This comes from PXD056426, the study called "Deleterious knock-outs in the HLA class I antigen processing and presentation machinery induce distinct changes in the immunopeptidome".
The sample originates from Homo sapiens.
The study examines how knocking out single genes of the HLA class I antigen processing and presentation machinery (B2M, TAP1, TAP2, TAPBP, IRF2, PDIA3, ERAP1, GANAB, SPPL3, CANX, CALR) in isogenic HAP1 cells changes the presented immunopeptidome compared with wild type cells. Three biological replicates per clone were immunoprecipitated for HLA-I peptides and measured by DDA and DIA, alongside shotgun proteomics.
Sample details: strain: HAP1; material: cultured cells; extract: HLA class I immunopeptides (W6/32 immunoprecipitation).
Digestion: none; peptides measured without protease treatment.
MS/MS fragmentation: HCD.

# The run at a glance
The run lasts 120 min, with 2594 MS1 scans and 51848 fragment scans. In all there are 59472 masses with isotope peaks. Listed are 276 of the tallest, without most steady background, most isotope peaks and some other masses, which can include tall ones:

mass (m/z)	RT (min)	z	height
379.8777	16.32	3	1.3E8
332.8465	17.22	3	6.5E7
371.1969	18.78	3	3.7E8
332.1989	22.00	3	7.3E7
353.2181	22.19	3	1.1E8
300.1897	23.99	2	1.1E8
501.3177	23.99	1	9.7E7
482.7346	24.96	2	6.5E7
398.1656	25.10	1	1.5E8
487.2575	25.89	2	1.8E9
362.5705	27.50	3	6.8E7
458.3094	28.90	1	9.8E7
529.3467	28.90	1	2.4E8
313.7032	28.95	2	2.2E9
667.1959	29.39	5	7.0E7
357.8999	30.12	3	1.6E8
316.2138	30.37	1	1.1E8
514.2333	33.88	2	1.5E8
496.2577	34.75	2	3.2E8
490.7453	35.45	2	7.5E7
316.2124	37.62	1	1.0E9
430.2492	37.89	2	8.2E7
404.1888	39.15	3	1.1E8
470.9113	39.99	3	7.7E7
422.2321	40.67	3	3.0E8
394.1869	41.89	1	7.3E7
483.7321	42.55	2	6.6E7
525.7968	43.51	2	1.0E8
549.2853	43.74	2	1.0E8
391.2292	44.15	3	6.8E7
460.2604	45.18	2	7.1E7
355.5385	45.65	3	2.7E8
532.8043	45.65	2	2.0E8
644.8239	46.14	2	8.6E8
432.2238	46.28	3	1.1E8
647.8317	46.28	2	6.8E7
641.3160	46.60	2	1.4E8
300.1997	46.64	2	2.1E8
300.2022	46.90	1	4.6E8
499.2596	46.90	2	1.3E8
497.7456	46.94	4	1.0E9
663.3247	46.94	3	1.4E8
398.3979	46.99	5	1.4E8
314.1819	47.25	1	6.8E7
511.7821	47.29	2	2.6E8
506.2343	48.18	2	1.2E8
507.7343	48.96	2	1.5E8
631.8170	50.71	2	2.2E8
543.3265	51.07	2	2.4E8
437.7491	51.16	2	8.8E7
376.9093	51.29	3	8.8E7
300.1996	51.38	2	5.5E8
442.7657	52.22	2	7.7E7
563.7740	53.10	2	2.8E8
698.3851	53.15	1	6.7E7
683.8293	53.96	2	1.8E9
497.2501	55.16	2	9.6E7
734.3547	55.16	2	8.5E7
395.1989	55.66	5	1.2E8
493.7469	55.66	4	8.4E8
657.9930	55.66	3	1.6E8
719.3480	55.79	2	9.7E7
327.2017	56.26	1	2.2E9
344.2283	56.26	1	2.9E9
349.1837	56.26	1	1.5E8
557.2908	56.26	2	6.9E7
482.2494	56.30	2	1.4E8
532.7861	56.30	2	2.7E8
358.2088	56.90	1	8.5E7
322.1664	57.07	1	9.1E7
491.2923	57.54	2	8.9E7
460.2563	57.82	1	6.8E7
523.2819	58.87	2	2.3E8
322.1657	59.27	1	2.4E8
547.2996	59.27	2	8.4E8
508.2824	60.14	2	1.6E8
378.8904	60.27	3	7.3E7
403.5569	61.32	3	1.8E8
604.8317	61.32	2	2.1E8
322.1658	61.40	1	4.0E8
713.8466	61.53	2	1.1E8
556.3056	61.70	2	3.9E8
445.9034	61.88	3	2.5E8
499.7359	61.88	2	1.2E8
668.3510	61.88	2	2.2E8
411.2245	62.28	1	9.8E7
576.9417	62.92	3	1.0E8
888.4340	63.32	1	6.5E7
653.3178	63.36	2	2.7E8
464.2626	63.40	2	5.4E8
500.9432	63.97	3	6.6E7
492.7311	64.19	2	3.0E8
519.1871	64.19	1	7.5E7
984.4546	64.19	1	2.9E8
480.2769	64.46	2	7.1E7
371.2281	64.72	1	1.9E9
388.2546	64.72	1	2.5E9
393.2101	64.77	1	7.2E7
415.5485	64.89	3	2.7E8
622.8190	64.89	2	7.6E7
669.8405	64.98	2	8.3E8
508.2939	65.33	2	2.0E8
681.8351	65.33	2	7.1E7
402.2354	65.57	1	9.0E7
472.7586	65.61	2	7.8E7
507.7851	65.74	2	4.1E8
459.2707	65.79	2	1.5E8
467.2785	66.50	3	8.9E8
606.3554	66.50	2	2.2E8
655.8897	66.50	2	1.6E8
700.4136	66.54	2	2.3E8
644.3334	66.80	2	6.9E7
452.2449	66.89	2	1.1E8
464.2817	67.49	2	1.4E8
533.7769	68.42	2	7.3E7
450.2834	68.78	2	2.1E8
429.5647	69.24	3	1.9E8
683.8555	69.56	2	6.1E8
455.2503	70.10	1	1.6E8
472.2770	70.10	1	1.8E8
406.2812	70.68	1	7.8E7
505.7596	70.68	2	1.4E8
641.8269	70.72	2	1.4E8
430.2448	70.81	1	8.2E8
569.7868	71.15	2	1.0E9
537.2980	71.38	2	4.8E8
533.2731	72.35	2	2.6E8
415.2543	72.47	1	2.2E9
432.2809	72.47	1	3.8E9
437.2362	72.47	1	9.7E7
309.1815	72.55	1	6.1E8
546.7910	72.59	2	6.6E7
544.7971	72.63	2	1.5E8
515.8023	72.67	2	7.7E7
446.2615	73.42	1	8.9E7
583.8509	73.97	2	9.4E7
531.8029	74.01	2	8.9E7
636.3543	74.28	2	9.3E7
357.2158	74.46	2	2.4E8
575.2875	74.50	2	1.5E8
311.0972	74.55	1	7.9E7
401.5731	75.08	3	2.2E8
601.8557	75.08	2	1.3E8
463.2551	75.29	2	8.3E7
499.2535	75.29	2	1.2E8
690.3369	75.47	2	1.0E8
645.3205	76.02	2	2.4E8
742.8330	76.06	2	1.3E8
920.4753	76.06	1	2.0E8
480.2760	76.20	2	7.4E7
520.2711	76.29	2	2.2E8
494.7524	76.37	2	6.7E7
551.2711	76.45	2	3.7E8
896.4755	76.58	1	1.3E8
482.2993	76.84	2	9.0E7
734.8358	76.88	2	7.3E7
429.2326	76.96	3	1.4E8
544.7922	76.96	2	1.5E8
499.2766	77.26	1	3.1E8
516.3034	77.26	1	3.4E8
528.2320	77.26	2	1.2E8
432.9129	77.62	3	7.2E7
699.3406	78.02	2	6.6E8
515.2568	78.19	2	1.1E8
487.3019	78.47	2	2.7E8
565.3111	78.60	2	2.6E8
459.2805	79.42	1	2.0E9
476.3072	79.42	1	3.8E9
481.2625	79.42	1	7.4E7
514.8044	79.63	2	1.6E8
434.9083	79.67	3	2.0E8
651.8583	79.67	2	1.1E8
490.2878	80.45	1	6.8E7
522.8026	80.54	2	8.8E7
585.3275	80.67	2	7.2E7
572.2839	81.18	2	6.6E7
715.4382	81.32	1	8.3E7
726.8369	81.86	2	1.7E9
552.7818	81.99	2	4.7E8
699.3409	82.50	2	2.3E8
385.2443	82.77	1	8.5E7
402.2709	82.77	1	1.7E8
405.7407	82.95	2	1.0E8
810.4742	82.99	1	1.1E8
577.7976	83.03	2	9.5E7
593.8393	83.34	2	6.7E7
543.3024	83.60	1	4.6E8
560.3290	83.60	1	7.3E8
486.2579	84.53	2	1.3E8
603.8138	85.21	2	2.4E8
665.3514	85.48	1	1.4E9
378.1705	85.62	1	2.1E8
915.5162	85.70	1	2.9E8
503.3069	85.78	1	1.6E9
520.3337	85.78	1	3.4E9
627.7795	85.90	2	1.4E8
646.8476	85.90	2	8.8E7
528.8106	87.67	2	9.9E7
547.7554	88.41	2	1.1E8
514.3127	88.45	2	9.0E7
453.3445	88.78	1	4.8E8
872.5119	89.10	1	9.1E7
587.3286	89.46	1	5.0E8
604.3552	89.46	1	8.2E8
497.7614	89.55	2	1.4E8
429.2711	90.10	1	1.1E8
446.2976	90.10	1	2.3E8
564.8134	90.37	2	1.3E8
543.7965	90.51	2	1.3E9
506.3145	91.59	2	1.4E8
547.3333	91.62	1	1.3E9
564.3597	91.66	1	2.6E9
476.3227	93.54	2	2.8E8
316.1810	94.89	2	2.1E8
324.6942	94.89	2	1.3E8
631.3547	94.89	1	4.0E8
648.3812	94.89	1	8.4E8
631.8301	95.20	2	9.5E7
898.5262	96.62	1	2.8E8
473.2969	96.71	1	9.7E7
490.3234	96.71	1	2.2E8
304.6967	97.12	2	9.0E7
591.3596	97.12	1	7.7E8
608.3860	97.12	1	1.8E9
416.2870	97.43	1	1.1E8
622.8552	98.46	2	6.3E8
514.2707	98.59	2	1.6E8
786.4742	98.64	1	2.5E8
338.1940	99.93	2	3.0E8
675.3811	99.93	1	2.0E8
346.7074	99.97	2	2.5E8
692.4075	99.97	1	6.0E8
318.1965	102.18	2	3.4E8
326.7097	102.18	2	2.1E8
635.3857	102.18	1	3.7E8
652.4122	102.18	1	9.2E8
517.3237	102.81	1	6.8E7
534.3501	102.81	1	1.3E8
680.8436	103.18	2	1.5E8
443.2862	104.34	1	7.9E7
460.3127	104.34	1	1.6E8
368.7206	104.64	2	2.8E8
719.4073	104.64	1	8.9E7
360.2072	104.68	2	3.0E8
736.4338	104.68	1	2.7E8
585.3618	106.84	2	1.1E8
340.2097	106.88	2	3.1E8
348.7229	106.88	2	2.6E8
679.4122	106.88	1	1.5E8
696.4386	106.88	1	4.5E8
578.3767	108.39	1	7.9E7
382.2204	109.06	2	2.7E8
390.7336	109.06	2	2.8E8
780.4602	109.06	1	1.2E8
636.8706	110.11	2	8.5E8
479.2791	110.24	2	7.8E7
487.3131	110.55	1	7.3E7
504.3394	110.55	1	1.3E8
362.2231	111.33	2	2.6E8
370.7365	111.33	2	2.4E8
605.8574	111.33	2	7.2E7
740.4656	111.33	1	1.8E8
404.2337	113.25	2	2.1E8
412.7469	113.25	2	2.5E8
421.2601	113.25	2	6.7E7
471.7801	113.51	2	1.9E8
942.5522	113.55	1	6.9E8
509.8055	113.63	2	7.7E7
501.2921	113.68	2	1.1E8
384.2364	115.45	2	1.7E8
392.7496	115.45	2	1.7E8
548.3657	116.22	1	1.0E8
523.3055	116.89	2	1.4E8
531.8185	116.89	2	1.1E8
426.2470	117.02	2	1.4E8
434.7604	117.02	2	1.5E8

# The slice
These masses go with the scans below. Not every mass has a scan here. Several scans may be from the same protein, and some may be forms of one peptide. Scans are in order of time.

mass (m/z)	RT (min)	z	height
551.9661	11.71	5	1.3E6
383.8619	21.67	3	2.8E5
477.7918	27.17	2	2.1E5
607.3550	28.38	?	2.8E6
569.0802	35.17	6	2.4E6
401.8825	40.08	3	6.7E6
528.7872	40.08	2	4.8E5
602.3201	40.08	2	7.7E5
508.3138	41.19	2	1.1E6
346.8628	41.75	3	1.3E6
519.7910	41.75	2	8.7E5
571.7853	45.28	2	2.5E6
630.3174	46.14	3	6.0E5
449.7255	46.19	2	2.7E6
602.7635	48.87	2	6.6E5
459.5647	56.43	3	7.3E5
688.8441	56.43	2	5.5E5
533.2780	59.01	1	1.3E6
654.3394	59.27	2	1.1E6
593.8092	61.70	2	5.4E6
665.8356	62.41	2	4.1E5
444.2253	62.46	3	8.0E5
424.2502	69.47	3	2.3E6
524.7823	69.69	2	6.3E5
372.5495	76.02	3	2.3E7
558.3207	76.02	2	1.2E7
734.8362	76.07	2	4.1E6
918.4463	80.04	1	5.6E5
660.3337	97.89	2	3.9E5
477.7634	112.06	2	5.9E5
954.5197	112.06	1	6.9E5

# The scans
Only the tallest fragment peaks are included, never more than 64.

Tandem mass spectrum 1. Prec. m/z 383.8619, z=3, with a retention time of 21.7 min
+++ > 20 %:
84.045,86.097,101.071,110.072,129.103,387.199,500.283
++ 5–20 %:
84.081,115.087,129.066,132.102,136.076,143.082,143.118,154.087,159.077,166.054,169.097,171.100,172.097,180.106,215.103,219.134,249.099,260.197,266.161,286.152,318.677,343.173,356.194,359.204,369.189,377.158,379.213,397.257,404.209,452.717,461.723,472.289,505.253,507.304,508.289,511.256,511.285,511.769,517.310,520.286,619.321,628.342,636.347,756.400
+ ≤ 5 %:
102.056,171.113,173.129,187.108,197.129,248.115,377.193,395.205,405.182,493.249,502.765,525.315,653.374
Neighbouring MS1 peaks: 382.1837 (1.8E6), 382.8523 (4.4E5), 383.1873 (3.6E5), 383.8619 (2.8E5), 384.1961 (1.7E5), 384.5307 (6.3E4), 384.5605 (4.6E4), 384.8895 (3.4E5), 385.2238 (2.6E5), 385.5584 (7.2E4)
Assignments:
- 84.081: immonium K-17
- 86.097: immonium L/I
- 101.071: a2
- 110.072: immonium H
- 129.066: b2
- 132.102: y1
- 219.134: y2
- 356.194: y3
- 395.205: y7-18(2+)
- 404.209: y7(2+)
- 452.717: y8-18(2+)
- 461.723: y8(2+)
- 493.249: y4
- 511.256: y9(2+)
Sequence: GAVDADKHHSL
Conf.: 99%
Protein: Protein disulfide-isomerase A6 (PDIA6, Q15084)

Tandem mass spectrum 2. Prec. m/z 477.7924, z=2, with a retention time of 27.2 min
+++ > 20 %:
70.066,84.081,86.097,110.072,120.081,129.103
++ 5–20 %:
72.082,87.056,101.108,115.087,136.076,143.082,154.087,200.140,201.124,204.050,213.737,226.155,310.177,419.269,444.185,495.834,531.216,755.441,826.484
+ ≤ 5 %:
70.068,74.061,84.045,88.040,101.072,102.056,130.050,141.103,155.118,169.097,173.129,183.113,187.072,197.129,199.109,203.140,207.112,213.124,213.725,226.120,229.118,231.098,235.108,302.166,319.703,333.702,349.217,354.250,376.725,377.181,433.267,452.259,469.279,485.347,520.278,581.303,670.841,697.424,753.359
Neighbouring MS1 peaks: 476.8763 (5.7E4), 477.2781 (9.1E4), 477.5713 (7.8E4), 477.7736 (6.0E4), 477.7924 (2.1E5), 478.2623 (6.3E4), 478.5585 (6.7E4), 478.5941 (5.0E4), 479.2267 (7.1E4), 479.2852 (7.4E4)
Assignments: none
Sequence: unidentified

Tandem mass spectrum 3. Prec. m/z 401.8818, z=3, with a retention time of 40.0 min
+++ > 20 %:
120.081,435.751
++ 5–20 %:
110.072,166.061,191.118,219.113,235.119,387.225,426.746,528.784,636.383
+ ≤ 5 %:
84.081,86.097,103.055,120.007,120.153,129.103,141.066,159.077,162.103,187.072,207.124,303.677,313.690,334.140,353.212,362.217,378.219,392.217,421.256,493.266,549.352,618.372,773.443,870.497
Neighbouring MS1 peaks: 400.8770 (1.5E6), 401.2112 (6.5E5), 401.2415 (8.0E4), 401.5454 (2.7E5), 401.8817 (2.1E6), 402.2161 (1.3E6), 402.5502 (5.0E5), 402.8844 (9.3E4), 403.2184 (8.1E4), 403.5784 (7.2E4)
Assignments:
- 84.081: immonium K-17
- 110.072: immonium H
- 120.081: immonium F
- 159.077: int AD-28
- 187.072: int AD
- 191.118: a2
- 207.124: int PH-28
- 219.113: b2
- 235.119: int PH
- 334.140: b3
- 378.219: y6-18(2+)
- 387.225: y6(2+)
- 421.256: y3
- 426.746: y7-18(2+)
- 435.751: y7(2+)
- 493.266: y8(2+)
- 528.784: y9(2+)
- 549.352: y4
- 618.372: y5-18
- 636.383: y5
- 773.443: y6
- 870.497: y7
Sequence: FADPHSKRVF
Conf.: 99%
Protein: CLIP-associating protein 1 (CLASP1, Q7Z460)

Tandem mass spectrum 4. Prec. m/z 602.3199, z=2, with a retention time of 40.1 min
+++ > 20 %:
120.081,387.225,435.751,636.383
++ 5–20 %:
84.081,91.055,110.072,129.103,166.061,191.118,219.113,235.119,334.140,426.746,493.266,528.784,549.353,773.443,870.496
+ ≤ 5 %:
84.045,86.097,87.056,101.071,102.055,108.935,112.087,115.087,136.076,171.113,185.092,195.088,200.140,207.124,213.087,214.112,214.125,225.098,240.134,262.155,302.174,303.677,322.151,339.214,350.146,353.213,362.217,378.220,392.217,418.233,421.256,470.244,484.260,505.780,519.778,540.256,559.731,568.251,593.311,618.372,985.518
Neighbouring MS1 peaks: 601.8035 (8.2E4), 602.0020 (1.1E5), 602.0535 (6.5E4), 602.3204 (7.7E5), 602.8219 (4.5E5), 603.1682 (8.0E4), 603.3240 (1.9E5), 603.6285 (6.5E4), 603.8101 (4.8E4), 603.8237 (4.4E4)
Same neutral mass as scan 3, in a different charge state and at about the same time. Shared peaks include scan 3's y4, y5, y6, y6(2+), y7, y7(2+), y8(2+) and y9(2+).
Assignments:
- 84.081: immonium K-17
- 110.072: immonium H
- 112.087: immonium R-17
- 120.081: immonium F
- 185.092: int DP-28
- 191.118: a2
- 207.124: int PH-28
- 213.087: int DP
- 219.113: b2
- 225.098: int HS
- 235.119: int PH
- 322.151: int PHS
- 334.140: b3
- 350.146: int DPH
- 378.220: y6-18(2+)
- 387.225: y6(2+)
- 421.256: y3
- 426.746: y7-18(2+)
- 435.751: y7(2+)
- 470.244: b8(2+)
- 484.260: y8-18(2+)
- 493.266: y8(2+)
- 519.778: b9(2+)
- 528.784: y9(2+)
- 540.256: a5
- 549.353: y4
- 568.251: b5
- 593.311: prec-18(2+)
- 618.372: y5-18
- 636.383: y5
- 773.443: y6
- 870.496: y7
- 985.518: y8
Sequence: FADPHSKRVF
Conf.: 99%
Protein: CLIP-associating protein 1 (CLASP1, Q7Z460)

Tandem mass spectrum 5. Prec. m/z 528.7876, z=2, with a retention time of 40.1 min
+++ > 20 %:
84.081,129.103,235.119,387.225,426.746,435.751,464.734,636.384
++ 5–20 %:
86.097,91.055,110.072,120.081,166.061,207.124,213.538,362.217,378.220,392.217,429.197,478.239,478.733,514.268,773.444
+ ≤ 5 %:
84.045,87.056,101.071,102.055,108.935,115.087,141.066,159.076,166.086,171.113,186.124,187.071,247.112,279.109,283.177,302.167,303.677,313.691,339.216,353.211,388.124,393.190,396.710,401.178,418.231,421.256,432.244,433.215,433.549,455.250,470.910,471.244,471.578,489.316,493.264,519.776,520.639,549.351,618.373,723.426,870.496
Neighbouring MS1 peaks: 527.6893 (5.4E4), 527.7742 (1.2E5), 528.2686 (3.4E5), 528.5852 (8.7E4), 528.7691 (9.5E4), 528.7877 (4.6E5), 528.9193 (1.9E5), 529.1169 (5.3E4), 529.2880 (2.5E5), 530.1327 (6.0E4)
Compared with scan 3, this peptide measures about 147.06 Da lighter. Recurring here: that scan's y3, y4, y5, y6, y6(2+), y7, y7(2+) and y8(2+). Shifted by that mass: scan 3's b3 to 187.071 (b2 here).
Assignments:
- 84.081: immonium K-17
- 110.072: immonium H
- 120.081: immonium F
- 159.076: a2
- 166.086: y1
- 187.071: b2
- 207.124: int PH-28
- 235.119: int PH
- 378.220: y6-18(2+)
- 387.225: y6(2+)
- 396.710: b7(2+)
- 421.256: y3
- 426.746: y7-18(2+)
- 435.751: y7(2+)
- 493.264: y8(2+)
- 519.776: prec-18(2+)
- 549.351: y4
- 618.373: y5-18
- 636.384: y5
- 773.444: y6
- 870.496: y7
Sequence: ADPHSKRVF
Conf.: 99%
Protein: CLIP-associating protein 1 (CLASP1, Q7Z460)

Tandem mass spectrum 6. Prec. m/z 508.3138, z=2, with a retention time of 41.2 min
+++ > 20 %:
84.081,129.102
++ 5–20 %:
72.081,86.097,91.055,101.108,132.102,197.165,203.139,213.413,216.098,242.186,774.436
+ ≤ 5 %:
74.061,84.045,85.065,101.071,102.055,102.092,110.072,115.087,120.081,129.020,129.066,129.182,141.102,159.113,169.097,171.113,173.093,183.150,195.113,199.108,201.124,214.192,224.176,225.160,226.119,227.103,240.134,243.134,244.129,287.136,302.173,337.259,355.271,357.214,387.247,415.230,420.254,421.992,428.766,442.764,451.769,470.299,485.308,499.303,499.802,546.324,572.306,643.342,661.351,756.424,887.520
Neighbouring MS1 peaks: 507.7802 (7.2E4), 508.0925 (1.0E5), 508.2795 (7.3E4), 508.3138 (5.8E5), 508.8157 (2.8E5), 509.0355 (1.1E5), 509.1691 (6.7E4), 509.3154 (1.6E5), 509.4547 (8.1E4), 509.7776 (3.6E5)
Assignments:
- 84.045: immonium Q-17
- 84.081: immonium K-17
- 86.097: immonium L/I
- 101.071: immonium Q
- 101.108: a1
- 132.102: y1
- 203.139: y2
- 214.192: a2
- 224.176: b2-18
- 225.160: b2-17
- 242.186: b2
- 287.136: int SQA
- 337.259: b3-18
- 355.271: b3
- 357.214: int LDK
- 415.230: int KSQA
- 442.764: b8(2+)
- 470.299: b4
- 499.303: prec-18(2+)
- 499.802: prec-17(2+)
- 546.324: y5
- 643.342: y6-18
- 661.351: y6
- 756.424: y7-18
- 774.436: y7
- 887.520: y8
Sequence: KILDKSQAL
Conf.: 98%
Protein: Zinc finger protein 639 (ZNF639, Q9UID6)

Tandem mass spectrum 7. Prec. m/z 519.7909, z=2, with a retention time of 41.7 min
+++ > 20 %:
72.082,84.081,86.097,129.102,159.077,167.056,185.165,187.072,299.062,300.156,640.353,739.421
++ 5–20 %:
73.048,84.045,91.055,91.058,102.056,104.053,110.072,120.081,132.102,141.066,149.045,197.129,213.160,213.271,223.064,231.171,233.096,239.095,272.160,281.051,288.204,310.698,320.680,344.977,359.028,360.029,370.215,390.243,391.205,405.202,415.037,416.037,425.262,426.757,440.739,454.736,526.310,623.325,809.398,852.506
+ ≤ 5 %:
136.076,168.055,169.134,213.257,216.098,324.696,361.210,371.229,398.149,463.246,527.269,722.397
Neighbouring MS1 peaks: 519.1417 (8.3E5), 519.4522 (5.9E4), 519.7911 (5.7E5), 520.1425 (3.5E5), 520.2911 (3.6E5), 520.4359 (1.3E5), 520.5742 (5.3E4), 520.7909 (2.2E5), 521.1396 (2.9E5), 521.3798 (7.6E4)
Assignments:
- 72.082: immonium V
- 84.045: immonium E-18
- 86.097: immonium L/I
- 102.056: immonium E
- 110.072: immonium H
- 132.102: y1
- 159.077: a2
- 185.165: int LV-28
- 187.072: b2
- 213.160: int LV
- 216.098: int NT
- 272.160: a3
- 288.204: y2
- 300.156: b3
- 320.680: y5(2+)
- 361.210: y6-18(2+)
- 370.215: y6(2+)
- 425.262: y3
- 426.757: y7(2+)
- 526.310: y4
- 623.325: y5-17
- 640.353: y5
- 722.397: y6-17
- 739.421: y6
- 852.506: y7
Sequence: GELVNTHRL
Conf.: 99%
Protein: Ras GTPase-activating-like protein IQGAP3 (IQGAP3, Q86VI3)

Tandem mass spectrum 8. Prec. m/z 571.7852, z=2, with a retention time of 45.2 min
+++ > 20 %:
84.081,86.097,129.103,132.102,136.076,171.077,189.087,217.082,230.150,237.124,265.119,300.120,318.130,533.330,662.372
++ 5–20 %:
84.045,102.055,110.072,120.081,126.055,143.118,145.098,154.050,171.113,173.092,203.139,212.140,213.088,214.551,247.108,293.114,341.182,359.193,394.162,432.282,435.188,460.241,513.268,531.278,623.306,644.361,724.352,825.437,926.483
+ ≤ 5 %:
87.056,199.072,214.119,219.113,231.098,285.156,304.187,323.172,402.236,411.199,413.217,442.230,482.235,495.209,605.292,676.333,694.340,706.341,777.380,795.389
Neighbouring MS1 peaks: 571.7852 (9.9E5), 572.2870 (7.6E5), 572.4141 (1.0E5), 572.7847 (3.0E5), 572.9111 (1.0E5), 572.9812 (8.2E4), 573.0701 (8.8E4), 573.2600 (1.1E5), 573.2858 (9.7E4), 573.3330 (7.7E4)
Assignments:
- 84.045: immonium E-18
- 84.081: immonium K-17
- 86.097: immonium L/I
- 102.055: immonium E
- 132.102: y1
- 136.076: immonium Y
- 145.098: int TA-28
- 173.092: int TA
- 189.087: a2
- 199.072: b2-18
- 203.139: y2
- 212.140: int TK-18
- 213.088: int ET-18
- 217.082: b2
- 230.150: int TK
- 231.098: int ET
- 237.124: int TY-28
- 247.108: int TY-18
- 265.119: int TY
- 293.114: int YE
- 300.120: b3-18
- 304.187: y3
- 318.130: b3
- 341.182: int ETK-18
- 359.193: int ETK
- 394.162: int ETY
- 402.236: int TKTA
- 432.282: y4
- 460.241: int ETKT
- 495.209: int TYET
- 533.330: y5
- 644.361: y6-18
- 662.372: y6
- 825.437: y7
- 926.483: y8
Sequence: SETYETKTAL
Conf.: 99%
Protein: SUN domain-containing protein 1 (SUN1, O94901) (or a close relative)

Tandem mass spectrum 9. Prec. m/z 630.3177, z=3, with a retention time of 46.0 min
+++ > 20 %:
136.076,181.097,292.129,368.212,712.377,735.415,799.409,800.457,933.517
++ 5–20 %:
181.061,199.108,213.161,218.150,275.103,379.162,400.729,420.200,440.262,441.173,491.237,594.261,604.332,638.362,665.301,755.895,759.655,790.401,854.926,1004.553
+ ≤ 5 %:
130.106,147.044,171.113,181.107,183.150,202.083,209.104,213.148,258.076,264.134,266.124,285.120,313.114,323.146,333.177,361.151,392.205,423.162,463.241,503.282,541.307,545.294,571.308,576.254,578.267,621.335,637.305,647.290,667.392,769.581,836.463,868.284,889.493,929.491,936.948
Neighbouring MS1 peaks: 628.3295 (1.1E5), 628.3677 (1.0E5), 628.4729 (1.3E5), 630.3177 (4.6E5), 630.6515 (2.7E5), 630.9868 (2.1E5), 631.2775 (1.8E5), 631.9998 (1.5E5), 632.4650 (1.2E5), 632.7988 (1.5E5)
Assignments:
- 136.076: immonium Y
- 171.113: int PT-28
- 181.097: int PT-18
- 181.107: int HA-28
- 199.108: int PT
- 209.104: int HA
- 264.134: a2
- 266.124: int GHA
- 275.103: b2-17
- 292.129: b2
- 323.146: int AGGH
- 361.151: b3-18
- 368.212: y7(2+)
- 379.162: b3
- 420.200: int PAGGH
- 440.262: y4
- 491.237: int PAGGHA
- 541.307: y5
- 571.308: y11(2+)
- 621.335: y6-17
- 638.362: y6
- 712.377: y15(2+)
- 735.415: y7
- 755.895: y16(2+)
- 790.401: y17-18(2+)
- 799.409: y17(2+)
- 836.463: y8
- 854.926: y18-17(2+)
- 933.517: y9
- 1004.553: y10
Sequence: YQSSPAGGHAPTPPTPAPR
Conf.: 99%
Protein: Programmed cell death 6-interacting protein (PDCD6IP, Q8WUM4)

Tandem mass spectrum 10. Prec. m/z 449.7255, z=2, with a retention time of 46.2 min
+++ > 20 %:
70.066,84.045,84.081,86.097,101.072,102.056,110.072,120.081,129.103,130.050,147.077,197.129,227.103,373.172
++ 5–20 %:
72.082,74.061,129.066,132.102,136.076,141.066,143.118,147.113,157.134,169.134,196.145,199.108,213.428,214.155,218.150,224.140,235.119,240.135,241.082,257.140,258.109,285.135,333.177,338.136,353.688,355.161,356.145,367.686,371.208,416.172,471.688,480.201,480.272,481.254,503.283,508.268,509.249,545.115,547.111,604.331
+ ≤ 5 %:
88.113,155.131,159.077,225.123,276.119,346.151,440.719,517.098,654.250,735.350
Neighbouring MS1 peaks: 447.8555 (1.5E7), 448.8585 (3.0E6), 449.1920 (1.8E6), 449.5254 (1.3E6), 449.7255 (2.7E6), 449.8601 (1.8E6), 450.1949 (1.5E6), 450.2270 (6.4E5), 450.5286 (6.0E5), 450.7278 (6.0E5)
Assignments: none
Sequence: unassigned

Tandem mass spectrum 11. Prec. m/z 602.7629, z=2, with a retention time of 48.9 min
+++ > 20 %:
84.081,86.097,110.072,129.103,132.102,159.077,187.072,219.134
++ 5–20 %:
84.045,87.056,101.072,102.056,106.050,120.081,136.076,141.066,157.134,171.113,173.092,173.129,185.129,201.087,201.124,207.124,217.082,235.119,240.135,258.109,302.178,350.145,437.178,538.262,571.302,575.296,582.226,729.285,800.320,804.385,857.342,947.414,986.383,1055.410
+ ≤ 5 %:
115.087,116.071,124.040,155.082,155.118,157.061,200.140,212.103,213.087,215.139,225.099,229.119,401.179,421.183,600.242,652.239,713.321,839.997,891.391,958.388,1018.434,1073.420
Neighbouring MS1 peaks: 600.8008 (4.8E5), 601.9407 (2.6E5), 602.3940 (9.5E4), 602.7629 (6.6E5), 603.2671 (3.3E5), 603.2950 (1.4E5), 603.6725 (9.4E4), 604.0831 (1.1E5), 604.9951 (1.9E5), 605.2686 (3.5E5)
Assignments:
- 84.045: immonium E-18
- 86.097: immonium L/I
- 102.056: immonium E
- 110.072: immonium H
- 132.102: y1
- 136.076: immonium Y
- 159.077: a2
- 173.092: int EA-28
- 187.072: b2
- 201.087: int EA
- 201.124: y2-18
- 213.087: int PD
- 217.082: int ES
- 219.134: y2
- 225.099: int HS
- 258.109: b3
- 350.145: int PDH
- 421.183: int APDH
- 437.178: int PDHS
- 600.242: int PDHSY
- 729.285: int PDHSYE
- 857.342: b8
- 947.414: y8
- 958.388: a9
- 986.383: b9
- 1055.410: b10-18
- 1073.420: b10
Sequence: GEAPDHSYESL
Conf.: 99%
Protein: Delta(3,5)-Delta(2,4)-dienoyl-CoA isomerase, mitochondrial (ECH1, Q13011)

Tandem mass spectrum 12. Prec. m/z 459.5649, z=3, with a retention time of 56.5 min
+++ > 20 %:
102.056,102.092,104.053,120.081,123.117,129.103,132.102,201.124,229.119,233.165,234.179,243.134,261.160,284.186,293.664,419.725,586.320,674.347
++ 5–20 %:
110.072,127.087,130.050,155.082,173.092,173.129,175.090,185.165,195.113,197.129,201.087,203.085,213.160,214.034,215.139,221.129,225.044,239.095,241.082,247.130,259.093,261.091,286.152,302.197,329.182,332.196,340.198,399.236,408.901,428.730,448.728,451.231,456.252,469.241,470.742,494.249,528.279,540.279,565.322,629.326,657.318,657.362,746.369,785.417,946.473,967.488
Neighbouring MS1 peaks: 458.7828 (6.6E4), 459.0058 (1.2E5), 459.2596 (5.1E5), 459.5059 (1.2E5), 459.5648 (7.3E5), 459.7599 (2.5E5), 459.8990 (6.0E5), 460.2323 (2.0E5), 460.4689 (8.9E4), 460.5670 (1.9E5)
Assignments:
- 102.056: immonium E
- 104.053: immonium M
- 132.102: y1
- 243.134: y2-18
- 286.152: b2
- 329.182: int EKA
- 399.236: b3
- 419.725: b7-18(2+)
- 428.730: b7(2+)
- 494.249: b8(2+)
- 528.279: b4
- 629.326: a5
- 657.318: b5
- 785.417: b6
Sequence: RELEEKAMEEL
Conf.: 99%
Protein: Kinesin-like protein KIF2C (KIF2C, Q99661)

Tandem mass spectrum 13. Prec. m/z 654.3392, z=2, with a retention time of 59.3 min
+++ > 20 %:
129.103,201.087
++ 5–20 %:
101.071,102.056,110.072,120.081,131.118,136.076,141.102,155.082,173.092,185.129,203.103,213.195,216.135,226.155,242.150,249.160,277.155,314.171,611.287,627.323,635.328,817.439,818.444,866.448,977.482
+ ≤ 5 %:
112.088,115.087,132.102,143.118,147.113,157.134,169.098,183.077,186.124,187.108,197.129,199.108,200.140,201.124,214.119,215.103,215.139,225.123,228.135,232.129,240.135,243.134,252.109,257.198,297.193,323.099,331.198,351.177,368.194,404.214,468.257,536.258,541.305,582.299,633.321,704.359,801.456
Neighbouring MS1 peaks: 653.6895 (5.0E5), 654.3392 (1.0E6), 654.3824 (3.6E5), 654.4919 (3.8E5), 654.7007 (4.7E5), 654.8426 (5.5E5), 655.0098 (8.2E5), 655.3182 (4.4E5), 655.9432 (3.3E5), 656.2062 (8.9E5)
Assignments:
- 101.071: immonium Q
- 102.056: immonium E
- 110.072: immonium H
- 173.092: a2
- 183.077: b2-18
- 201.087: b2
- 214.119: y2-18
- 215.103: y2-17
- 232.129: y2
- 314.171: b3
- 331.198: y3
- 351.177: int NHV
- 468.257: y4
- 582.299: y5
- 866.448: y8
- 977.482: b9
Sequence: AEIQGNINHVNV
Conf.: 99%
Protein: Ras GTPase-activating-like protein IQGAP3 (IQGAP3, Q86VI3)

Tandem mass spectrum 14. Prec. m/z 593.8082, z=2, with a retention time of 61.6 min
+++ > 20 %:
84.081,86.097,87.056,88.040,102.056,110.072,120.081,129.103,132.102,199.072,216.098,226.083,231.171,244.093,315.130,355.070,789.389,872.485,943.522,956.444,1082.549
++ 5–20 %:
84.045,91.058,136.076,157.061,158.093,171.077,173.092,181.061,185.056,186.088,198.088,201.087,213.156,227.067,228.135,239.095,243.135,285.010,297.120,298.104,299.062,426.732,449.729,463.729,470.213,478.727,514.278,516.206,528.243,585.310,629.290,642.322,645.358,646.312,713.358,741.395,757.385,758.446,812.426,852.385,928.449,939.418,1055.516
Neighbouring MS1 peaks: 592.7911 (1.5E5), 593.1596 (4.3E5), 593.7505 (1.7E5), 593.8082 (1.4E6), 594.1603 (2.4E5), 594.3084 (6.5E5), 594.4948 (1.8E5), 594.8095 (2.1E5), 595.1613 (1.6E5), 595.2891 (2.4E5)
Assignments:
- 84.045: immonium E-18
- 86.097: immonium L/I
- 87.056: a1
- 102.056: immonium E
- 132.102: y1
- 158.093: int AN-28
- 173.092: int EA-28
- 186.088: int AN
- 201.087: int EA
- 216.098: a2
- 226.083: b2-18
- 227.067: b2-17
- 228.135: int NL
- 231.171: y2
- 244.093: b2
- 297.120: b3-18
- 298.104: b3-17
- 315.130: b3
- 470.213: b8-17(2+)
- 478.727: b8(2+)
- 645.358: y5
- 758.446: y6
- 872.485: y7
- 928.449: a8
- 939.418: b8-17
- 943.522: y8
- 956.444: b8
- 1055.516: b9
Sequence: NEANLREEVL
Conf.: 99%
Protein: Programmed cell death 6-interacting protein (PDCD6IP, Q8WUM4)

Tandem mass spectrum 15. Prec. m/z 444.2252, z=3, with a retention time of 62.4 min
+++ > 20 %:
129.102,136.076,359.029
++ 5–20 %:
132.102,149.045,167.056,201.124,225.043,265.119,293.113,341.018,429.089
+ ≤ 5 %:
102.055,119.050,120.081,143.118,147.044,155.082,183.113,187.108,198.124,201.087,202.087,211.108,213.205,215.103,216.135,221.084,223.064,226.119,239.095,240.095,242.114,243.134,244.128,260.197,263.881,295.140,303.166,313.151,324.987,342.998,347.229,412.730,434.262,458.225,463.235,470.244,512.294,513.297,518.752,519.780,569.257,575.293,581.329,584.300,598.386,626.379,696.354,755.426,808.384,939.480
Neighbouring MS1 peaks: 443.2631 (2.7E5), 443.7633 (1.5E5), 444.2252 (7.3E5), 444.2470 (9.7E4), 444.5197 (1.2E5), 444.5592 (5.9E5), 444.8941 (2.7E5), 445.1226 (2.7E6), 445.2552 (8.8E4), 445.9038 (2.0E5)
Assignments:
- 102.055: immonium E
- 120.081: immonium F
- 132.102: y1
- 136.076: immonium Y
- 260.197: y2
- 265.119: a2
- 293.113: b2
- 303.166: int SSK
- 347.229: y3
- 412.730: y7(2+)
- 434.262: y4
- 458.225: int VDKD
- 470.244: y8(2+)
- 519.780: y9(2+)
- 575.293: y10-18(2+)
- 581.329: y5
- 584.300: y10(2+)
- 696.354: y6
- 939.480: y8
Sequence: YEVDKDFSSKL
Conf.: 99%
Protein: Endoplasmic reticulum-Golgi intermediate compartment protein 2 (ERGIC2, Q96RQ1)

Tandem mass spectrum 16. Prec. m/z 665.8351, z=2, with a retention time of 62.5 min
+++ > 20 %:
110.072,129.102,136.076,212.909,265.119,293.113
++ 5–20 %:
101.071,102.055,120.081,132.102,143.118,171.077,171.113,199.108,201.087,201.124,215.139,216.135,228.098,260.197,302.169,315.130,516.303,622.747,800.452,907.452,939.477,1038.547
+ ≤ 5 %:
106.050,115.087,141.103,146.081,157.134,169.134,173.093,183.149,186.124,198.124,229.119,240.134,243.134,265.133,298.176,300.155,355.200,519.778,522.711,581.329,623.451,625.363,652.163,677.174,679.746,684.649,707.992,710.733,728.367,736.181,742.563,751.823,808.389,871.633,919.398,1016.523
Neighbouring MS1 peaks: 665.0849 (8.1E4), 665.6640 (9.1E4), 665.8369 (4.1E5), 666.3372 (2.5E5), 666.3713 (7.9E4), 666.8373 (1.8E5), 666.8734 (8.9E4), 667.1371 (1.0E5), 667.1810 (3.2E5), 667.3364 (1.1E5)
The same neutral mass as scan 15, at another charge and at about the same time. Recurring here: scan 15's b2, y1, y2, y5, y8 and y9(2+).
Assignments:
- 102.055: immonium E
- 120.081: immonium F
- 132.102: y1
- 136.076: immonium Y
- 260.197: y2
- 265.119: a2
- 293.113: b2
- 519.778: y9(2+)
- 581.329: y5
- 939.477: y8
- 1038.547: y9
Sequence: YEVDKDFSSKL
Conf.: 99%
Protein: Endoplasmic reticulum-Golgi intermediate compartment protein 2 (ERGIC2, Q96RQ1)

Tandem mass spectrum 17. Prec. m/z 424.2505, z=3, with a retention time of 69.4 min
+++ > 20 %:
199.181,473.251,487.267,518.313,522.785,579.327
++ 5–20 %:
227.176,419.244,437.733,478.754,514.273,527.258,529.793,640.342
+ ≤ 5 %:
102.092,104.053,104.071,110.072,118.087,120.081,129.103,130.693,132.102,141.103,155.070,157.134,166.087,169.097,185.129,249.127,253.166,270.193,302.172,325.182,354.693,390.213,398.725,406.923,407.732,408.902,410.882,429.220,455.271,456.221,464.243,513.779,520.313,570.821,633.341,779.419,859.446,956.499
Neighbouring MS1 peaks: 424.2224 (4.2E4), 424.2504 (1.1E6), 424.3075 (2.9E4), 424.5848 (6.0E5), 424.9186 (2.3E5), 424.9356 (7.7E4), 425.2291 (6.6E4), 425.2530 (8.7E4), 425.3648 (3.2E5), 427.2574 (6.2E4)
Assignments:
- 104.053: immonium M
- 118.087: y1
- 141.103: int AP-28
- 157.134: int LA-28
- 169.097: int AP
- 185.129: int LA
- 199.181: a2
- 227.176: b2
- 249.127: y2
- 270.193: int IR
- 325.182: y8(3+)
- 456.221: int PSRD
- 478.754: y8-17(2+)
- 487.267: y8(2+)
- 513.779: y9-18(2+)
- 514.273: y9-17(2+)
- 518.313: y4
- 522.785: y9(2+)
- 579.327: y10(2+)
- 633.341: y5
- 859.446: y7-17
- 956.499: y8-17
Sequence: LLAPSRDIRMV
Conf.: 99%
Protein: Helicase MOV-10 (MOV10, Q9HCE1)

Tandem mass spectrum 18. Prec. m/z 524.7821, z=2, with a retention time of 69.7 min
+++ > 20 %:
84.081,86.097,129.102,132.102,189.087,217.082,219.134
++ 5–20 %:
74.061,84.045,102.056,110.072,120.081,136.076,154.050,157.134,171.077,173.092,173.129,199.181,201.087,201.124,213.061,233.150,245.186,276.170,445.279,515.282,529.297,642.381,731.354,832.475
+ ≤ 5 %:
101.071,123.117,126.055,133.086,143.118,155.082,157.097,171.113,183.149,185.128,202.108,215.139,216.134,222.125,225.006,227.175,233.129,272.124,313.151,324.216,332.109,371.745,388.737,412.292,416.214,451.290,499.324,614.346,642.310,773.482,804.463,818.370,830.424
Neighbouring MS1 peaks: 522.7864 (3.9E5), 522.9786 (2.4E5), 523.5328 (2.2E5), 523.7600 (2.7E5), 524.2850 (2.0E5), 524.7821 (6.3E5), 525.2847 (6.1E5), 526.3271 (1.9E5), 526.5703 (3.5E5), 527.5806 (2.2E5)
Assignments:
- 84.045: immonium E-18
- 84.081: immonium K-17
- 86.097: immonium L/I
- 102.056: immonium E
- 132.102: y1
- 143.118: int AV-28
- 157.134: int LA-28
- 171.113: int AV
- 185.128: int LA
- 189.087: a2
- 201.124: y2-18
- 216.134: int SK
- 217.082: b2
- 219.134: y2
- 332.109: b3
- 412.292: int KLAV
- 642.310: b6-18
- 731.354: b7
- 830.424: b8
- 832.475: y8
Sequence: SEDSKLAVSL
Conf.: 99%
Protein: Transcriptional repressor CTCFL (CTCFL, Q8NI51)

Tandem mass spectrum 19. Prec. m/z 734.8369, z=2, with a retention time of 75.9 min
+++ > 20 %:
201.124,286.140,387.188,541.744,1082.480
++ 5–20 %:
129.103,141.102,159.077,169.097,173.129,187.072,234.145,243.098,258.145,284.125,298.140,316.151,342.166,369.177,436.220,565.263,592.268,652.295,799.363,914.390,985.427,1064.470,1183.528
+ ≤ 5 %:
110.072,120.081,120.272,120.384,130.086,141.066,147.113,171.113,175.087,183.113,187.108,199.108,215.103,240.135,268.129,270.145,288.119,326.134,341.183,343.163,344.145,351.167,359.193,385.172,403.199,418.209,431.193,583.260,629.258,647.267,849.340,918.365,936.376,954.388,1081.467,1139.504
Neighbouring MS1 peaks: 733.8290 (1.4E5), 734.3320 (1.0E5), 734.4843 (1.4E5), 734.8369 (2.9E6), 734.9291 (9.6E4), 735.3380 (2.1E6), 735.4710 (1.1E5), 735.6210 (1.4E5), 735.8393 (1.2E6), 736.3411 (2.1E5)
Assignments: none
Sequence: no reliable match

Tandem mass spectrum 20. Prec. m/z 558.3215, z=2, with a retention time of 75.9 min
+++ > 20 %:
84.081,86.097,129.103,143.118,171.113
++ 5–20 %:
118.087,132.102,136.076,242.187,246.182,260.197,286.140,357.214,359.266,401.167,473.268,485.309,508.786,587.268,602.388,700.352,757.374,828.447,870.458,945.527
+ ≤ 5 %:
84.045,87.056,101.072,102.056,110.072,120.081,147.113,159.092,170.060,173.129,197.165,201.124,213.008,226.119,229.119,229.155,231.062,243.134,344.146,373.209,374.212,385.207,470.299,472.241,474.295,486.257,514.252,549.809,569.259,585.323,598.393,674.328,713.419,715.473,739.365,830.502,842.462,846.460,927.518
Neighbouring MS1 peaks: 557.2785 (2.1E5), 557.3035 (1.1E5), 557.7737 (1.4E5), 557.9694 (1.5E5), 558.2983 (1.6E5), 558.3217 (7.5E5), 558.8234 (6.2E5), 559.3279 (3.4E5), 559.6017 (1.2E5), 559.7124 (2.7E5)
Assignments:
- 84.081: immonium K-17
- 86.097: immonium L/I
- 118.087: y1
- 143.118: a2
- 171.113: b2
- 201.124: int LD-28
- 229.119: int LD
- 229.155: y2-17
- 231.062: int DD
- 242.187: int IK
- 246.182: y2
- 286.140: b3
- 344.146: int LDD
- 357.214: int DIK
- 359.266: y3
- 401.167: b4
- 470.299: int IKDL
- 472.241: int DDIK
- 473.268: y8(2+)
- 474.295: y4
- 485.309: int KDLK
- 486.257: a5
- 514.252: b5
- 549.809: prec-17(2+)
- 602.388: y5
- 715.473: y6
- 739.365: b7-18
- 757.374: b7
- 830.502: y7
- 842.462: a8
- 870.458: b8
- 927.518: y8-18
- 945.527: y8
Sequence: GLDDIKDLKV
Conf.: 99%
Protein: Helicase MOV-10 (MOV10, Q9HCE1)

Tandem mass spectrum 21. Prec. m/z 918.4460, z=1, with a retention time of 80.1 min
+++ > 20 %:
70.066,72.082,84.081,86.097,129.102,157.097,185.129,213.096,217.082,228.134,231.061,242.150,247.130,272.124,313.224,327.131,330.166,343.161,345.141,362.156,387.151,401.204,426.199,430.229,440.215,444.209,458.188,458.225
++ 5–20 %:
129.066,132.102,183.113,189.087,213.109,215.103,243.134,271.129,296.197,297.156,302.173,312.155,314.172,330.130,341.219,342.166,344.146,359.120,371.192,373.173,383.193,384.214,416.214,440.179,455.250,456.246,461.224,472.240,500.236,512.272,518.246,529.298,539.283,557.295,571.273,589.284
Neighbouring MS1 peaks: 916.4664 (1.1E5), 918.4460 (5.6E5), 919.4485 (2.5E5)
Assignments:
- 72.082: immonium V
- 86.097: immonium L/I
- 129.066: int AG
- 129.102: int GV-28
- 132.102: y1
- 157.097: int GV
- 185.129: int IA
- 189.087: a2
- 215.103: int VD
- 217.082: b2
- 228.134: int AGV
- 231.061: int DD
- 242.150: int IAG
- 243.134: int EI
- 247.130: y2
- 272.124: int GVD
- 302.173: a3
- 314.172: int EIA
- 330.130: int VDD
- 330.166: b3
- 341.219: int IAGV
- 343.161: int AGVD
- 344.146: y3-18
- 362.156: y3
- 371.192: int EIAG
- 383.193: b4-18
- 387.151: int GVDD
- 401.204: b4
- 430.229: a5
- 440.215: b5-18
- 458.225: b5
- 461.224: y4
- 500.236: y5-18
- 518.246: y5
- 529.298: a6
- 539.283: b6-18
- 557.295: b6
- 571.273: y6-18
- 589.284: y6
Sequence: SEIAGVDDL
Conf.: 99%
Protein: NADH-ubiquinone oxidoreductase 75 kDa subunit, mitochondrial (NDUFS1, P28331)

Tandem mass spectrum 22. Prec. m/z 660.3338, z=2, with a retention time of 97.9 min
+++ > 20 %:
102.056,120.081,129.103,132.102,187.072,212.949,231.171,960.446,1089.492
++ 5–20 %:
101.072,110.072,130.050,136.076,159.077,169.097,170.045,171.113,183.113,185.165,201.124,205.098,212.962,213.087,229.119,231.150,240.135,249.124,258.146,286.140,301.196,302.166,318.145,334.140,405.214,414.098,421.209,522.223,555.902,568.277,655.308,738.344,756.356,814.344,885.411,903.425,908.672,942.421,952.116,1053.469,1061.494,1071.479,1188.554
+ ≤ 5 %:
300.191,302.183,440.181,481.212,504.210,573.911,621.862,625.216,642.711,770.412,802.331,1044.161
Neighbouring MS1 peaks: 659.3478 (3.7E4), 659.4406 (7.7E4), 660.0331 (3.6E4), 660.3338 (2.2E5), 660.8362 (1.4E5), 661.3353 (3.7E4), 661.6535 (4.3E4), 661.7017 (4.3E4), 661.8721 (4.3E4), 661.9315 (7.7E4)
Assignments:
- 102.056: immonium E
- 120.081: immonium F
- 132.102: y1
- 136.076: immonium Y
- 159.077: int GE-28
- 187.072: int GE
- 201.124: int EV-28
- 205.098: int FG
- 229.119: int EV
- 231.171: y2
- 240.135: b2-18
- 249.124: int TF
- 258.146: b2
- 286.140: int GEV
- 334.140: int FGE
- 421.209: b3
- 440.181: int EYF
- 568.277: b4
- 655.308: b5
- 738.344: b6-18
- 756.356: b6
- 885.411: b7-18
- 903.425: b7
- 960.446: b8
- 1061.494: a9
- 1071.479: b9-18
- 1089.492: b9
- 1188.554: b10
Sequence: KEYFSTFGEVL
Conf.: 99%
Protein: TAR DNA-binding protein 43 (TARDBP, Q13148)

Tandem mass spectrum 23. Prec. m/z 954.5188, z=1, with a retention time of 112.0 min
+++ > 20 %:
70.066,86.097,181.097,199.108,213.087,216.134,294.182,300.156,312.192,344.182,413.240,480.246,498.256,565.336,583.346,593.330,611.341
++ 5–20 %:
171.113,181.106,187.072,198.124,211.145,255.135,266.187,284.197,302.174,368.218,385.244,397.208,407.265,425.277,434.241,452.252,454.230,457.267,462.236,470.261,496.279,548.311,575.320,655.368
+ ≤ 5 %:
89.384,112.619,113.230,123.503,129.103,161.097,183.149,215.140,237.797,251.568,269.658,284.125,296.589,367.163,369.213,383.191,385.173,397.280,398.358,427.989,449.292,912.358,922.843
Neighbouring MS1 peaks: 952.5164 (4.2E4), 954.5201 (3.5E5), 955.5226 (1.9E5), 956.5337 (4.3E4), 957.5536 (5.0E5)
Assignments:
- 70.066: immonium P
- 86.097: immonium L/I
- 171.113: int PT-28
- 181.097: int PT-18
- 183.149: int LP-28
- 187.072: b2
- 199.108: int PT
- 211.145: int LP
- 213.087: int PD
- 215.140: int TI
- 294.182: int LPT-18
- 300.156: b3
- 312.192: int LPT
- 344.182: y3
- 369.213: a4
- 397.208: b4
- 425.277: int LPTI
- 457.267: y4
- 470.261: a5
- 480.246: b5-18
- 498.256: b5
- 583.346: a6
- 593.330: b6-18
- 611.341: b6
- 655.368: y6
Sequence: GELPTIPDL
Conf.: 98%
Protein: Ras GTPase-activating-like protein IQGAP3 (IQGAP3, Q86VI3)

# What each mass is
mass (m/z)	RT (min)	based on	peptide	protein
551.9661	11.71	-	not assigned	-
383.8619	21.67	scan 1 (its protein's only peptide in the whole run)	GAVDADKHHSL	PDIA6 (rests on one peptide)
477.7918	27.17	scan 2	not assigned	-
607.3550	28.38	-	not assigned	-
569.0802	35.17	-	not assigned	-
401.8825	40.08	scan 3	FADPHSKRVF	CLASP1
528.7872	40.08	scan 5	ADPHSKRVF	CLASP1
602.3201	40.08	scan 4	FADPHSKRVF	CLASP1
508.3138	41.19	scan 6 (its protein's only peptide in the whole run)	KILDKSQAL	ZNF639 (rests on one peptide)
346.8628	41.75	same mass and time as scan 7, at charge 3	GELVNTHRL	IQGAP3
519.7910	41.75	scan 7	GELVNTHRL	IQGAP3
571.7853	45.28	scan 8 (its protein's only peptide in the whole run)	SETYETKTAL	SUN1 (or a close relative) (rests on one peptide)
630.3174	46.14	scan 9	YQSSPAGGHAPTPPTPAPR	PDCD6IP
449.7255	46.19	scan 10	not assigned	-
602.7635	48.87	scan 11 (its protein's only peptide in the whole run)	GEAPDHSYESL	ECH1 (rests on one peptide)
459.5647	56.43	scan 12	RELEEKAMEEL	KIF2C
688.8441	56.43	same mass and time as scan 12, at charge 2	RELEEKAMEEL	KIF2C
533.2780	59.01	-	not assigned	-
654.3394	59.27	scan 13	AEIQGNINHVNV	IQGAP3
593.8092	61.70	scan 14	NEANLREEVL	PDCD6IP
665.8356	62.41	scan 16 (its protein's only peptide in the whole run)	YEVDKDFSSKL	ERGIC2 (rests on one peptide)
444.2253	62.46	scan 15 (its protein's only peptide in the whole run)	YEVDKDFSSKL	ERGIC2 (rests on one peptide)
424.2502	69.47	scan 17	LLAPSRDIRMV	MOV10
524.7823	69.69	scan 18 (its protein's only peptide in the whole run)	SEDSKLAVSL	CTCFL (rests on one peptide)
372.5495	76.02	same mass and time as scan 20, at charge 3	GLDDIKDLKV	MOV10
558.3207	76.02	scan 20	GLDDIKDLKV	MOV10
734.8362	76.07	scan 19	not assigned	-
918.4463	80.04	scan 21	SEIAGVDDL	NDUFS1
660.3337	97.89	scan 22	KEYFSTFGEVL	TARDBP
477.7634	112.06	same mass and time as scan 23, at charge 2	GELPTIPDL	IQGAP3
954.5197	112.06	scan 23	GELPTIPDL	IQGAP3

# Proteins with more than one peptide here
- Scans 3, 4 and 5: 2 peptides of CLIP-associating protein 1 (CLASP1, Q7Z460). These scans cover residues 905-914 of its 1538 residues.
- Scans 7, 13 and 23: 3 peptides of Ras GTPase-activating-like protein IQGAP3 (IQGAP3, Q86VI3). These scans cover residues 282-293, 1284-1292 and 1316-1324 of its 1631 residues.
- Scans 9 and 14: 2 peptides of Programmed cell death 6-interacting protein (PDCD6IP, Q8WUM4). These scans cover residues 644-653 and 727-745 of its 868 residues.
- Scans 17 and 20: 2 peptides of Helicase MOV-10 (MOV10, Q9HCE1). These scans cover residues 578-588 and 853-862 of its 1003 residues.